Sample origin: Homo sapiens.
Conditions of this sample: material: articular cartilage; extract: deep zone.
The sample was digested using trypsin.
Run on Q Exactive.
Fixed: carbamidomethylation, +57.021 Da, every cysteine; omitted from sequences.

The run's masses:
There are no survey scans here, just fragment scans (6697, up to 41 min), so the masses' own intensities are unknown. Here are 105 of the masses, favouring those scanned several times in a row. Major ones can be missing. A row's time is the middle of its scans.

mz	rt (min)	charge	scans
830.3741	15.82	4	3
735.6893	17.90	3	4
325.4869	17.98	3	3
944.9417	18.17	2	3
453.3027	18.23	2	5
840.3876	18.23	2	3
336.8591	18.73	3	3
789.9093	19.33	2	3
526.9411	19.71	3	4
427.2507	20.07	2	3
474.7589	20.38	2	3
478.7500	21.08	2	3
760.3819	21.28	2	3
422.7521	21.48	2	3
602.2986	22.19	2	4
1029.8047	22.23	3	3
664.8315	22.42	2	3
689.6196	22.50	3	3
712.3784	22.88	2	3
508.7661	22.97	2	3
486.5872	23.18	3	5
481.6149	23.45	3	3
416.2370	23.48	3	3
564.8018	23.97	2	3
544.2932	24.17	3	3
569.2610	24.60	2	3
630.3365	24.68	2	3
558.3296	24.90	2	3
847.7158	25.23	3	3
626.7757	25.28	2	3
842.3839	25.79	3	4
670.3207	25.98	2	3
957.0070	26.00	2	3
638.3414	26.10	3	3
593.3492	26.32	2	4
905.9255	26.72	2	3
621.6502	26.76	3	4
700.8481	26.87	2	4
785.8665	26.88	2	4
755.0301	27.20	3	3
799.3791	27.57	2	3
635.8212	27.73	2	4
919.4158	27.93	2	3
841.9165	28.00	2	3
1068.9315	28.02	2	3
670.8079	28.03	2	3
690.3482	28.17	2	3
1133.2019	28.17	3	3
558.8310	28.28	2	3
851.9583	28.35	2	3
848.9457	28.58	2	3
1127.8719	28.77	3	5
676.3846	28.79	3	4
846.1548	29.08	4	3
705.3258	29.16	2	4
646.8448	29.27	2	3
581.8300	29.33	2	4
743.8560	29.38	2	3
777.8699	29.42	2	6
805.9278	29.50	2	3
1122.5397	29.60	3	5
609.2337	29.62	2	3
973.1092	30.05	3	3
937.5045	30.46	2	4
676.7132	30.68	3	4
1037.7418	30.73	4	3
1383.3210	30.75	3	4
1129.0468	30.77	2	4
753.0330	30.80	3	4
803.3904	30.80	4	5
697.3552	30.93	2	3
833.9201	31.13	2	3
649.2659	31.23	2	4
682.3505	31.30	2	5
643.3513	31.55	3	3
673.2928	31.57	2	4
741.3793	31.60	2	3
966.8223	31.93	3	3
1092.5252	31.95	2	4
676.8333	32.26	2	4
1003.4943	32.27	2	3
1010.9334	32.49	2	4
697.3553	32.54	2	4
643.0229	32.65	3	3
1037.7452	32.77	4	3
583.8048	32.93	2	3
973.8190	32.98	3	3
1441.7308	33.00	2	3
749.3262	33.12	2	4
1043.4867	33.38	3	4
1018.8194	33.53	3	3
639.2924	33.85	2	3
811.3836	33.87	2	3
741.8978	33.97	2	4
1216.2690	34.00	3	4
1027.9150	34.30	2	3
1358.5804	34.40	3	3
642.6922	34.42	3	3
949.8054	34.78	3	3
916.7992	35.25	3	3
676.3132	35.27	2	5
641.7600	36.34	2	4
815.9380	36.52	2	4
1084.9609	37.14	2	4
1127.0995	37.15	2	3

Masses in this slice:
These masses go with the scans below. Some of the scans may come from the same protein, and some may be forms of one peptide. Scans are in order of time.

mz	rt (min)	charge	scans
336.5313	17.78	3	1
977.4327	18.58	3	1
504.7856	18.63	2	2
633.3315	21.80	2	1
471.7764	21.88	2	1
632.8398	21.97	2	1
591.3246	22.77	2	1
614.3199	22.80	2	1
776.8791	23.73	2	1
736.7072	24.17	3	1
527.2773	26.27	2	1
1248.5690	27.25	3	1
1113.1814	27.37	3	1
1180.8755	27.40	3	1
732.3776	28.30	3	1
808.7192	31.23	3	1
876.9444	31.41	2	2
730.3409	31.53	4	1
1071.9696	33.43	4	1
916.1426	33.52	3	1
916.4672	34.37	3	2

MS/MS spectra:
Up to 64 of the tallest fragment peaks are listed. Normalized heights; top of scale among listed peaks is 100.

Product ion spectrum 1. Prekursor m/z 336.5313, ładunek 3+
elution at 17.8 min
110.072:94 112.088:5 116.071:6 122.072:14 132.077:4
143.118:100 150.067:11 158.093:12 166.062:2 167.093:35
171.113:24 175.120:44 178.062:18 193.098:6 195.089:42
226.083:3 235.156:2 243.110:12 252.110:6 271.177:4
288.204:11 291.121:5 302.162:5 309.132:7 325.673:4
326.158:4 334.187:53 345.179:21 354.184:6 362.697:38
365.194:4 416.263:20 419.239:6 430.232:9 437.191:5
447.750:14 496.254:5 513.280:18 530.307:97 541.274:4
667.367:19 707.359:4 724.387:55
Candidate peptides:
1. LGLGHNQIR (confidence 0.99)
Peaks accounted for:
imm. H: 110.072
imm. R-NH3: 112.088
a2: 143.118
y1-NH3: 158.093
int GH-CO: 167.093
b2: 171.113
y1: 175.120
int GH: 195.089
int NQ: 243.110
int HN: 252.110
y2-NH3: 271.177
y2: 288.204
int GHN: 309.132
y5-NH3(2+): 325.673
y5(2+): 334.187
y6-NH3(2+): 354.184
y6(2+): 362.697
int GLGH: 365.194
y3: 416.263
y7(2+): 419.239
int GHNQ: 437.191
y8(2+): 447.750
y4-NH3: 513.280
y4: 530.307
y5: 667.367
y6-NH3: 707.359
y6: 724.387

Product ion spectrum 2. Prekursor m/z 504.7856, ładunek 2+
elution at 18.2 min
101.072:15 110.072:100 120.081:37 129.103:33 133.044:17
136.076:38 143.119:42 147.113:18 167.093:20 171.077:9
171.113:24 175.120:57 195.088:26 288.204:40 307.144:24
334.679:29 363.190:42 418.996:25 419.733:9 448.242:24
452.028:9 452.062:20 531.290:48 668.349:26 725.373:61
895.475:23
Relative to scan 1, this peptide measures about 0.98 Da heavier. Shared peaks include that scan's b2, y1 and y2. Moved by the same mass, divided by the ion's charge: scan 1's y4 to 531.290, y5 to 668.349, y5(2+) to 334.679, y6 to 725.373, y6(2+) to 363.190.
Candidate peptides:
1. LGLGHNQ(+0.98)IR (confidence 0.65)
2. LGLGHN(+0.98)QIR (confidence 0.35)
The fragments leave the site open.
Peaks accounted for (top candidate):
imm. H: 110.072
a2: 143.119
int GH-CO: 167.093
b2: 171.113
y1: 175.120
int GH: 195.088
y2: 288.204
y5(2+): 334.679
y6(2+): 363.190
y7(2+): 419.733
y8(2+): 448.242
y4: 531.290
y5: 668.349
y6: 725.373
y8: 895.475

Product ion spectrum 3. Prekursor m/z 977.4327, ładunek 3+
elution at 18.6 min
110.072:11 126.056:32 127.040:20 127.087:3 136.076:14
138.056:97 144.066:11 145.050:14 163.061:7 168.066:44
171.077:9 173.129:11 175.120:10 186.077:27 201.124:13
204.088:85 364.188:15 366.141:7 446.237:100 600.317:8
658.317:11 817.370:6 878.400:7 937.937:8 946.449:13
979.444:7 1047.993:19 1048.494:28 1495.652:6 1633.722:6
Candidate peptides:
1. TVYVHANQTGYPDPSSR with an N-glycan of about 1038 Da, composition not settled (confidence 0.90)
Peaks accounted for:
imm. H: 110.072
imm. Y: 136.076
ox HexNAc fragment: 138.056
ox HexNAc fragment: 144.066
ox HexNAc-2H2O: 168.066
a2: 173.129
y1: 175.120
ox HexNAc-H2O: 186.077
b2: 201.124
ox HexNAc: 204.088
b3: 364.188
ox HexHexNAc: 366.141
y4: 446.237
b5: 600.317
y6: 658.317
y8: 878.400
Y0(2+): 946.449
y9: 979.444
Y1(2+): 1047.993
Y1(2+) iso1: 1048.494

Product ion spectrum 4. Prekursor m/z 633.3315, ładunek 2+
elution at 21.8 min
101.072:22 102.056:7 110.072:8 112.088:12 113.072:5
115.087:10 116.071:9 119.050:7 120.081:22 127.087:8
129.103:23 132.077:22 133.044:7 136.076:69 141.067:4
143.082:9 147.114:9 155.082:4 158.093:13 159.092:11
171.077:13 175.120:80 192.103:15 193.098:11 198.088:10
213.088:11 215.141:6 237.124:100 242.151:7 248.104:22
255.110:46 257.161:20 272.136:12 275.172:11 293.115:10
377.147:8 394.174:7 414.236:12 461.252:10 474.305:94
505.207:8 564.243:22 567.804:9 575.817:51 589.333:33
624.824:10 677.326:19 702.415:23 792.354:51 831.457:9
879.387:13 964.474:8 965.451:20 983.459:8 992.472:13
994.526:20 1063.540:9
Candidate peptides:
1. DRYEIN(+0.98)SLVR (confidence 0.99)
Peaks accounted for:
imm. E: 102.056
imm. R-NH3: 112.088
imm. Y: 136.076
y1-NH3: 158.093
y1: 175.120
b2-NH3: 255.110
y2-NH3: 257.161
b2: 272.136
int YE: 293.115
y4: 474.305
b4: 564.243
y9(2+): 575.817
y5: 589.333
b5: 677.326
y6: 702.415
b6: 792.354
y7: 831.457
b7: 879.387
a8: 964.474
b8: 992.472
y8: 994.526

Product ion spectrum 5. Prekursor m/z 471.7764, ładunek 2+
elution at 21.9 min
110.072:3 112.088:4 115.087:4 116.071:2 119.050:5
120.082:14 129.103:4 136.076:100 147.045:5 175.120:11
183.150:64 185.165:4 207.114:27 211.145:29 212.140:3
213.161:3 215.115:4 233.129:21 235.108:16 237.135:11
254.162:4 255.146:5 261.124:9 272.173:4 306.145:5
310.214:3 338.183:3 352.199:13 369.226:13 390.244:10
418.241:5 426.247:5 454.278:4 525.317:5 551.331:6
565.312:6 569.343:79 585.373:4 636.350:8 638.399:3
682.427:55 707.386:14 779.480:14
Candidate peptides:
1. YPIVTPRP (confidence 0.99)
Peaks accounted for:
imm. R-NH3: 112.088
y1: 116.071
imm. Y: 136.076
int PI-CO: 183.150
int IV-CO: 185.165
int PI: 211.145
int IV: 213.161
a2: 233.129
y2-H2O: 254.162
y2-NH3: 255.146
b2: 261.124
y2: 272.173
int PIV: 310.214
y3-NH3: 352.199
y3: 369.226
y7(2+): 390.244
int VTPR: 454.278
y5-H2O: 551.331
y5: 569.343
y6: 682.427
y7: 779.480

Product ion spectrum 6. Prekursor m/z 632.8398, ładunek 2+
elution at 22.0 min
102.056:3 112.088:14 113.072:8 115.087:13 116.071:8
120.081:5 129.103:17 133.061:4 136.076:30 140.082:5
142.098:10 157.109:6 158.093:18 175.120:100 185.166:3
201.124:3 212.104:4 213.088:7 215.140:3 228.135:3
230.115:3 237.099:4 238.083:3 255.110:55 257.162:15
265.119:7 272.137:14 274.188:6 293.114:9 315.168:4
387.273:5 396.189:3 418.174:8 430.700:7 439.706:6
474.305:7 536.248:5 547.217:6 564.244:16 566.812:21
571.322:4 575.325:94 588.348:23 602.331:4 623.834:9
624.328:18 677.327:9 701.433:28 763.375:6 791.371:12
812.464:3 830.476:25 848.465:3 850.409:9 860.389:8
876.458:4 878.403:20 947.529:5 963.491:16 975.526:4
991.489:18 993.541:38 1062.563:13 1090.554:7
Against scan 4, this peptide measures about 0.98 Da lighter. Shared peaks include that scan's b2, b4, b5, y1 and y4. Moved by the same mass: that scan's b6 to 791.371, b7 to 878.403, b8 to 991.489, y5 to 588.348, y6 to 701.433.
Candidate peptides:
1. DRYEINSLVR (confidence 0.99)
Peaks accounted for:
imm. E: 102.056
imm. R-NH3: 112.088
imm. Y: 136.076
y1-H2O: 157.109
y1-NH3: 158.093
y1: 175.120
int SL: 201.124
int IN: 228.135
b2-NH3: 255.110
y2-NH3: 257.162
int YE-CO: 265.119
b2: 272.137
y2: 274.188
int YE: 293.114
int INS: 315.168
y3: 387.273
b6(2+): 396.189
b3-NH3: 418.174
b7-H2O(2+): 430.700
b7(2+): 439.706
y4: 474.305
a4: 536.248
b4-NH3: 547.217
b4: 564.244
y9-NH3(2+): 566.812
y5-NH3: 571.322
y9(2+): 575.325
y5: 588.348
p-H2O(2+): 623.834
p-NH3(2+): 624.328
b5: 677.327
y6: 701.433
a6: 763.375
b6: 791.371
y7-H2O: 812.464
y7: 830.476
a7: 850.409
b7-H2O: 860.389
b7: 878.403
a8: 963.491
y8-H2O: 975.526
b8: 991.489
y8: 993.541
a9: 1062.563
b9: 1090.554

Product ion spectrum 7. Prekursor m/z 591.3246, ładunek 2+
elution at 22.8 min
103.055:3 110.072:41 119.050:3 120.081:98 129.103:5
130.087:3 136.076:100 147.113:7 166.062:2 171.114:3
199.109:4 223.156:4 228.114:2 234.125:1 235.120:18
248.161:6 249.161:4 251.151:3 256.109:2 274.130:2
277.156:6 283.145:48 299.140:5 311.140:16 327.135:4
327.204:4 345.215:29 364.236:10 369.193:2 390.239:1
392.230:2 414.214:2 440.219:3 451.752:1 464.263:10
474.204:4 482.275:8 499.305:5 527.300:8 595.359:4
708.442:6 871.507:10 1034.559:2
Candidate peptides:
1. FYYLIHPTK (confidence 0.99)
Peaks accounted for:
imm. H: 110.072
imm. F: 120.081
y1-H2O: 129.103
y1-NH3: 130.087
imm. Y: 136.076
y1: 147.113
int PT-CO: 171.114
int PT: 199.109
int IH-CO: 223.156
int HP: 235.120
y2: 248.161
int YL-CO: 249.161
int IH: 251.151
int YL: 277.156
a2: 283.145
int YY-CO: 299.140
b2: 311.140
int YY: 327.135
y3-H2O: 327.204
y3: 345.215
int LIH: 364.236
int YLI: 390.239
int YYL: 440.219
y4-H2O: 464.263
b3: 474.204
y4: 482.275
int YLIH: 527.300
y5: 595.359
y6: 708.442
y7: 871.507

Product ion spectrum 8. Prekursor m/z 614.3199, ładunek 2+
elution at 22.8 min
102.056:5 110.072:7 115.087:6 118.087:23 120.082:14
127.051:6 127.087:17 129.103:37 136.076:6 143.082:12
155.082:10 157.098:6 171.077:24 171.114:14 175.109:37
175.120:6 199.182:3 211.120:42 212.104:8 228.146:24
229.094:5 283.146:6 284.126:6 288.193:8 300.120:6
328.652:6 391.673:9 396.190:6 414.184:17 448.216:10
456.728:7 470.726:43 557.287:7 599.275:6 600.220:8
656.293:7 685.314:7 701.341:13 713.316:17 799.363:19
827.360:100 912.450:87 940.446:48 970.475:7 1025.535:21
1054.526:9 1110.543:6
Candidate peptides:
1. ARPNCGGNLLGV (confidence 0.99)
Peaks accounted for:
y1: 118.087
y2-H2O: 157.098
int LG: 171.114
y2: 175.109
b2-NH3: 211.120
int PN: 212.104
b2: 228.146
int GGN: 229.094
y3: 288.193
b6(2+): 328.652
b8(2+): 414.184
b9(2+): 470.726
b5: 599.275
int PNCGGN: 600.220
b6: 656.293
b7: 713.316
a8: 799.363
b8: 827.360
a9: 912.450
b9: 940.446
b11: 1110.543

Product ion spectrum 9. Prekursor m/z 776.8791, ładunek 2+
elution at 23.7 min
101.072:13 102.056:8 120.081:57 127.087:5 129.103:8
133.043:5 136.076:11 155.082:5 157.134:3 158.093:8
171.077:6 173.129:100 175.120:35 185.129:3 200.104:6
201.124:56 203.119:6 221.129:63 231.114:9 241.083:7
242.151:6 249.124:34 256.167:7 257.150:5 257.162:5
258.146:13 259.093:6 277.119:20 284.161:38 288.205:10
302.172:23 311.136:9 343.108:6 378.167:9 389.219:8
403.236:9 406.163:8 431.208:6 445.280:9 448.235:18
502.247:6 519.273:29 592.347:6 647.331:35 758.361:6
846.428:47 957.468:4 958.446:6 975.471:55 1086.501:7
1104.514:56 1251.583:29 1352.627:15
Candidate peptides:
1. SLTFEEAQQACLR (confidence 0.99)
Peaks accounted for:
imm. Q: 101.072
imm. E: 102.056
imm. F: 120.081
imm. C(cam): 133.043
y1-NH3: 158.093
a2: 173.129
y1: 175.120
int AQ: 200.104
b2: 201.124
int TF-CO: 221.129
int TF-H2O: 231.114
int EE-H2O: 241.083
int TF: 249.124
int EE: 259.093
int FE: 277.119
b3-H2O: 284.161
y2: 288.205
b3: 302.172
int TFE: 378.167
int FEE: 406.163
y3-NH3: 431.208
y3: 448.235
y4-NH3: 502.247
y4: 519.273
y5: 647.331
y6-NH3: 758.361
y7: 846.428
y8-H2O: 957.468
y8-NH3: 958.446
y8: 975.471
y9-H2O: 1086.501
y9: 1104.514
y10: 1251.583
y11: 1352.627

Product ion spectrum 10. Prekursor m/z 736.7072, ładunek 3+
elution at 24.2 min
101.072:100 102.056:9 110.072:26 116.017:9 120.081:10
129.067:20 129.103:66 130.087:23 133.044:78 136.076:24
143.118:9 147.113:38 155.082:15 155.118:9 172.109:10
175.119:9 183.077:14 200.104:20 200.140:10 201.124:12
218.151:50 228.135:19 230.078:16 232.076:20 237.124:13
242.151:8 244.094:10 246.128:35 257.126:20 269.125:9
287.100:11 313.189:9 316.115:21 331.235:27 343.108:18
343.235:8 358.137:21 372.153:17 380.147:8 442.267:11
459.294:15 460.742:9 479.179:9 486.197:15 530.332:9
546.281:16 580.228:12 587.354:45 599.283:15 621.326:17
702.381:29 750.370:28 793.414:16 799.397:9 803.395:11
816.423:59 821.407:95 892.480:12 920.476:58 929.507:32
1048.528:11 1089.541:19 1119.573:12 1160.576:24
Candidate peptides:
1. KLTYDEAVQACLNDGAQIAK (confidence 0.99)
Peaks accounted for:
imm. Q: 101.072
imm. E: 102.056
int GA: 129.067
y1-H2O: 129.103
y1-NH3: 130.087
imm. C(cam): 133.044
imm. Y: 136.076
y1: 147.113
int QA-CO: 172.109
int QA: 200.104
y2-H2O: 200.140
y2-NH3: 201.124
y2: 218.151
int VQ: 228.135
int ND: 230.078
int AC: 232.076
int QI: 242.151
int DGA: 244.094
int GAQ: 257.126
int NDG: 287.100
int AQI: 313.189
int DEA: 316.115
y3: 331.235
b3: 343.235
int NDGA: 358.137
int DGAQ: 372.153
int TYD: 380.147
y4-NH3: 442.267
y4: 459.294
b8(2+): 460.742
int YDEA: 479.179
y5: 530.332
y6: 587.354
b5: 621.326
y7: 702.381
b6: 750.370
a7: 793.414
y8-NH3: 799.397
b7-H2O: 803.395
y8: 816.423
b7: 821.407
a8: 892.480
b8: 920.476
y9: 929.507
b9: 1048.528
y10: 1089.541
b10: 1119.573
y11: 1160.576

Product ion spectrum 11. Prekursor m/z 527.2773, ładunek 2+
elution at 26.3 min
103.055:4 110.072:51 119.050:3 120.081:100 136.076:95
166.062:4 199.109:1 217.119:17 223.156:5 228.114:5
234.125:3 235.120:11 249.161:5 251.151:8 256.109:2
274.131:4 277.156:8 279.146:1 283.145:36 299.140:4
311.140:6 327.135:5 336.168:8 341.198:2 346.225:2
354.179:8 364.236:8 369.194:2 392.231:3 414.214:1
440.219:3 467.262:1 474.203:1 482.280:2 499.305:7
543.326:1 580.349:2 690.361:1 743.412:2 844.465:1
Against scan 7, this peptide measures about 128.09 Da lighter. Recurring here: scan 7's b2 and b3. Shifted by that mass: that scan's y3 to 217.119 (y2 here), y4 to 354.179 (y3 here), y5 to 467.262 (y4 here), y6 to 580.349 (y5 here), y7 to 743.412 (y6 here).
Candidate peptides:
1. FYYLIHPT (confidence 0.80)
Peaks accounted for:
imm. H: 110.072
imm. F: 120.081
imm. Y: 136.076
y2-H2O: 199.109
y2: 217.119
int IH-CO: 223.156
int HP: 235.120
int YL-CO: 249.161
int IH: 251.151
int YL: 277.156
a2: 283.145
int YY-CO: 299.140
b2: 311.140
int YY: 327.135
y3-H2O: 336.168
y3: 354.179
int LIH: 364.236
int YYL: 440.219
y4: 467.262
b3: 474.203
y5: 580.349
y6: 743.412

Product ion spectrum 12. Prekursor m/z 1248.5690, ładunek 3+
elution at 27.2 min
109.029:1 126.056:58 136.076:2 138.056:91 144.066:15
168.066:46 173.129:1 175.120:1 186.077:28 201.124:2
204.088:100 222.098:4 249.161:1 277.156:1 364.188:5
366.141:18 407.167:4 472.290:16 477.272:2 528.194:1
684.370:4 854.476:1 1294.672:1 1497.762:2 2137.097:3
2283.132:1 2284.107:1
Candidate peptides:
1. TVYLYPN(+1809.67)QTGLPDPLSR (confidence 0.90)
Peaks accounted for:
imm. Y: 136.076
ox HexNAc fragment: 138.056
ox HexNAc fragment: 144.066
ox HexNAc-2H2O: 168.066
a2: 173.129
y1: 175.120
ox HexNAc-H2O: 186.077
b2: 201.124
ox HexNAc: 204.088
int YL-CO: 249.161
int YL: 277.156
b3: 364.188
ox HexHexNAc: 366.141
y4: 472.290
b4: 477.272
ox Hex2HexNAc: 528.194
y6: 684.370
y8: 854.476
y12: 1294.672
Y1: 2137.097
Y1+Fuc: 2283.132

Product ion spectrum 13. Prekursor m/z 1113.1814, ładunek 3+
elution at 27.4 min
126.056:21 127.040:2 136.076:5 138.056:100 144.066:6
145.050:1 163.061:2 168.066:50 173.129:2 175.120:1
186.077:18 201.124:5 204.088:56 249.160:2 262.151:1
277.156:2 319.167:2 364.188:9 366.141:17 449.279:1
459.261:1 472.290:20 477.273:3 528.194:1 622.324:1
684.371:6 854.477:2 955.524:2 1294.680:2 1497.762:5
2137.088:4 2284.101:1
Candidate peptides: no peptide assigned

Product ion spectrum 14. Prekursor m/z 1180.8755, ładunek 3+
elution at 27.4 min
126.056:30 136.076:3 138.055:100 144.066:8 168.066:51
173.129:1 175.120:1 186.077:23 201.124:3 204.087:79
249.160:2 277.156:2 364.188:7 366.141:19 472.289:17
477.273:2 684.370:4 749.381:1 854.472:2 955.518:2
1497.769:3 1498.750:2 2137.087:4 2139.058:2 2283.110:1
Candidate peptides: not identified

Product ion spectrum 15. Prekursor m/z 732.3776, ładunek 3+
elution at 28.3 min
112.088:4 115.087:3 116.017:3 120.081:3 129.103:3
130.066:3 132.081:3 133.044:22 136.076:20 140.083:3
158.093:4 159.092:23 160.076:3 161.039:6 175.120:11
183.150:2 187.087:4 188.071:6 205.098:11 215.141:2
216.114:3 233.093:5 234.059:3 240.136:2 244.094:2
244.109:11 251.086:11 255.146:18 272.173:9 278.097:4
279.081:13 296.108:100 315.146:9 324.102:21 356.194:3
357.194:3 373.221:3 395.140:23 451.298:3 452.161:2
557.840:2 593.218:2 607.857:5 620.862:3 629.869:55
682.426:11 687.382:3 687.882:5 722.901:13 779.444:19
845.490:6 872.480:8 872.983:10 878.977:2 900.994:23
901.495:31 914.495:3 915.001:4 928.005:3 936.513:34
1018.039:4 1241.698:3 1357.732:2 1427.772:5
Candidate peptides:
1. CYAGWLADGSLRYPIVTPR (confidence 0.99)
Peaks accounted for:
imm. R-NH3: 112.088
a1: 133.044
imm. Y: 136.076
y1-NH3: 158.093
imm. W: 159.092
y1: 175.120
int GW-CO: 216.114
int ADG: 244.094
int GW: 244.109
y2-NH3: 255.146
y2: 272.173
a2: 296.108
int AGW: 315.146
b2: 324.102
y3-NH3: 356.194
int GWL: 357.194
y3: 373.221
b3: 395.140
b4: 452.161
y9(2+): 557.840
y11-H2O(2+): 620.862
y11(2+): 629.869
y6: 682.426
y12(2+): 687.382
y13(2+): 722.901
y14(2+): 779.444
y7: 845.490
y15(2+): 872.480
y15(2+) iso1: 872.983
y16(2+): 900.994
y16(2+) iso1: 901.495
y17-NH3(2+): 928.005
y17(2+): 936.513
y18(2+): 1018.039
y11-NH3: 1241.698
y13-NH3: 1427.772

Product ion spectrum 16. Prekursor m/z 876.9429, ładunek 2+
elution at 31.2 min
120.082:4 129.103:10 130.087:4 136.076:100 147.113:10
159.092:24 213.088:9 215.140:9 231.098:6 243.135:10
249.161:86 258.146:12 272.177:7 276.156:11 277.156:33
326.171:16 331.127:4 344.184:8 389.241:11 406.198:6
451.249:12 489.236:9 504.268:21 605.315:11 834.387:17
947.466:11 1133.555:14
Candidate peptides:
1. YLETLWLDNTN(+0.98)LEK (confidence 0.98)
Peaks accounted for:
y1-H2O: 129.103
y1-NH3: 130.087
imm. Y: 136.076
y1: 147.113
imm. W: 159.092
int ET-H2O: 213.088
int TL: 215.140
int ET: 231.098
int LE: 243.135
a2: 249.161
y2-H2O: 258.146
y2: 276.156
b2: 277.156
int LET-H2O: 326.171
int DNT: 331.127
int LET: 344.184
y3: 389.241
b3: 406.198
b4-H2O: 489.236
y4: 504.268
y5: 605.315
y7: 834.387
y8: 947.466
y9: 1133.555

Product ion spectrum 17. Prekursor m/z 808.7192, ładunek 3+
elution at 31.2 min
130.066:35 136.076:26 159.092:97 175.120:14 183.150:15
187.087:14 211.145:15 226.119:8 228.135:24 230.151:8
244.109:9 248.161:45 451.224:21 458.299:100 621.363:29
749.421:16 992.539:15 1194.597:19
Candidate peptides:
1. GGLDWCNAGWLSDGSVQYPITK (confidence 0.90)
Peaks accounted for:
imm. Y: 136.076
imm. W: 159.092
int PI-CO: 183.150
int PI: 211.145
b3: 228.135
y2-H2O: 230.151
int GW: 244.109
y2: 248.161
y4: 458.299
y5: 621.363
y6: 749.421
y9: 992.539
y11: 1194.597

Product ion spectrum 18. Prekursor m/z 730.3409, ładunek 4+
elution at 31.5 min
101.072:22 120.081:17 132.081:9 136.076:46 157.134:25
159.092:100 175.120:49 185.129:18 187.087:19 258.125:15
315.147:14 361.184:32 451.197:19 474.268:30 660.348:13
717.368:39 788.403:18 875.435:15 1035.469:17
Candidate peptides:
1. LATTGQLYLAWQAGM(+15.99)DM(+15.99)CSAGWLADR (confidence 0.85)
Peaks accounted for:
imm. Q: 101.072
imm. Y: 136.076
a2: 157.134
imm. W: 159.092
y1: 175.120
b2: 185.129
int AW: 258.125
int WQ: 315.147
y3: 361.184
y4: 474.268
y5: 660.348
y6: 717.368
y7: 788.403
y8: 875.435
y9: 1035.469

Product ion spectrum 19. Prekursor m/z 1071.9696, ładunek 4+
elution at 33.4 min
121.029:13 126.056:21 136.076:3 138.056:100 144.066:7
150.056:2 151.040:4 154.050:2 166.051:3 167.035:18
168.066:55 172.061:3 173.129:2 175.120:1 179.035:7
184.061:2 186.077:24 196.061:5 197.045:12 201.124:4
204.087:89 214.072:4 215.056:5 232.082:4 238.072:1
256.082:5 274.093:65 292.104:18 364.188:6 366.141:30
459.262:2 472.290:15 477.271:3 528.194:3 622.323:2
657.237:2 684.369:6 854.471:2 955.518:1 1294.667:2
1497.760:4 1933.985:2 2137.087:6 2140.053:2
Candidate peptides:
1. TVYLYPNQTGLPDPLSR, glycosylated (about 2351 Da of glycan, composition uncertain) (confidence 0.90)
Peaks accounted for:
imm. Y: 136.076
ox HexNAc fragment: 138.056
ox HexNAc fragment: 144.066
ox HexNAc-2H2O: 168.066
a2: 173.129
y1: 175.120
ox HexNAc-H2O: 186.077
b2: 201.124
ox HexNAc: 204.087
b3: 364.188
ox HexHexNAc: 366.141
b4-H2O: 459.262
y4: 472.290
b4: 477.271
ox Hex2HexNAc: 528.194
b5-H2O: 622.323
y6: 684.369
y8: 854.471
y9: 955.518
y12: 1294.667
Y0: 1933.985
Y1: 2137.087

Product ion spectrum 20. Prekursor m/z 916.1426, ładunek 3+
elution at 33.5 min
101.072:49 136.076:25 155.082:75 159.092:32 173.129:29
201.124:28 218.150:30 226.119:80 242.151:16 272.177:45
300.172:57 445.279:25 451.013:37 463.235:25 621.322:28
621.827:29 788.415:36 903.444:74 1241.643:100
Candidate peptides:
1. WLYLSENALSSLQPGALDDVENLAK (confidence 0.90)
Peaks accounted for:
imm. Q: 101.072
imm. Y: 136.076
int PG: 155.082
imm. W: 159.092
y2-NH3: 201.124
y2: 218.150
int QP: 226.119
int LQ: 242.151
a2: 272.177
b2: 300.172
y4: 445.279
b3: 463.235
y12(2+): 621.322
y12(2+) iso1: 621.827
y7: 788.415
y8: 903.444
y12: 1241.643

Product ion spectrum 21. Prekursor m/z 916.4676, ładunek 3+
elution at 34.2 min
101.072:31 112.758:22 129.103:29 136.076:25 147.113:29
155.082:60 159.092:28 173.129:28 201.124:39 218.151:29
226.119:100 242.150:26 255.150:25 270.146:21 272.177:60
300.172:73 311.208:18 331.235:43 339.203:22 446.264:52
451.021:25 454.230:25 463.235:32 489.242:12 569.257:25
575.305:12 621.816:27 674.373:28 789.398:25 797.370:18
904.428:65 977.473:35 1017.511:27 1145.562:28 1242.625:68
Compared with scan 20, the neutral mass is about 0.97 Da heavier. The peaks in common include scan 20's b2, b3 and y2. Shifted by that mass, divided by the ion's charge: that scan's y4 to 446.264, y7 to 789.398, y8 to 904.428, y12 to 1242.625, y12(2+) to 621.816.
Candidate peptides:
1. WLYLSENALSSLQPGALDDVEN(+0.98)LAK (confidence 0.99)
Peaks accounted for:
imm. Q: 101.072
y1-H2O: 129.103
imm. Y: 136.076
y1: 147.113
int PG: 155.082
imm. W: 159.092
y2-NH3: 201.124
y2: 218.151
int QP: 226.119
int LQ: 242.150
a2: 272.177
b2: 300.172
y3: 331.235
int LQP: 339.203
y4: 446.264
int PGALD: 454.230
b3: 463.235
int PGALDD: 569.257
y5: 575.305
y12(2+): 621.816
y6: 674.373
y7: 789.398
y8: 904.428
b8: 977.473
y9: 1017.511
y11: 1145.562
y12: 1242.625

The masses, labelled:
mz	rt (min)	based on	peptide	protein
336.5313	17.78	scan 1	LGLGHNQIR	BGN
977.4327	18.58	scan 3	TVYVHANQTGYPDPSSR with an N-glycan of about 1038 Da, composition not settled	ACAN
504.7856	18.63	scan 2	LGLGHNQ(+0.98)IR (site uncertain)	BGN
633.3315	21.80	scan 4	DRYEIN(+0.98)SLVR	ACAN
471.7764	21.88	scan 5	YPIVTPRP	ACAN
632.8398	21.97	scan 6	DRYEINSLVR	ACAN
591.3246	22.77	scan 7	FYYLIHPTK	HAPLN1
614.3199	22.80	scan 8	ARPNCGGNLLGV	ACAN
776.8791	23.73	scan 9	SLTFEEAQQACLR	ACAN
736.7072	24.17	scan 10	KLTYDEAVQACLNDGAQIAK	HAPLN1
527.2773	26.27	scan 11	FYYLIHPT (uncertain)	HAPLN1, if the peptide is right
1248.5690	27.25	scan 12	TVYLYPN(+1809.67)QTGLPDPLSR	ACAN
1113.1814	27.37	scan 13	not assigned	-
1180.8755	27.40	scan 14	not assigned	-
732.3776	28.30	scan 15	CYAGWLADGSLRYPIVTPR	ACAN
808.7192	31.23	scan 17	GGLDWCNAGWLSDGSVQYPITK	HAPLN1
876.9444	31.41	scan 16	YLETLWLDNTN(+0.98)LEK	CHAD
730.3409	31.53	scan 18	LATTGQLYLAWQAGM(+15.99)DM(+15.99)CSAGWLADR	ACAN
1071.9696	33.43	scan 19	TVYLYPNQTGLPDPLSR with an N-glycan of about 2351 Da, composition not settled	ACAN
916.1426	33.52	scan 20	WLYLSENALSSLQPGALDDVENLAK	CHAD
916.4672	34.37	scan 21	WLYLSENALSSLQPGALDDVEN(+0.98)LAK	CHAD

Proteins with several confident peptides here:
- Scans 3, 4, 5, 6, 8, 9, 12, 15, 18 and 19: 8 peptides of Aggrecan core protein (ACAN, P16112). These scans cover residues 280-305, 314-325, 327-343, 490-502, 622-641, 652-668 and 2464-2473 of its 2530 residues.
- Scans 7, 10 and 17: 3 peptides of Hyaluronan and proteoglycan link protein 1 (HAPLN1, P10915). These scans cover residues 200-221 and 261-288 of its 354 residues. Scan 11 may belong here too.
- Scans 16, 20 and 21: 2 peptides of Chondroadherin (CHAD, O15335). These scans cover residues 175-199 and 245-258 of its 359 residues.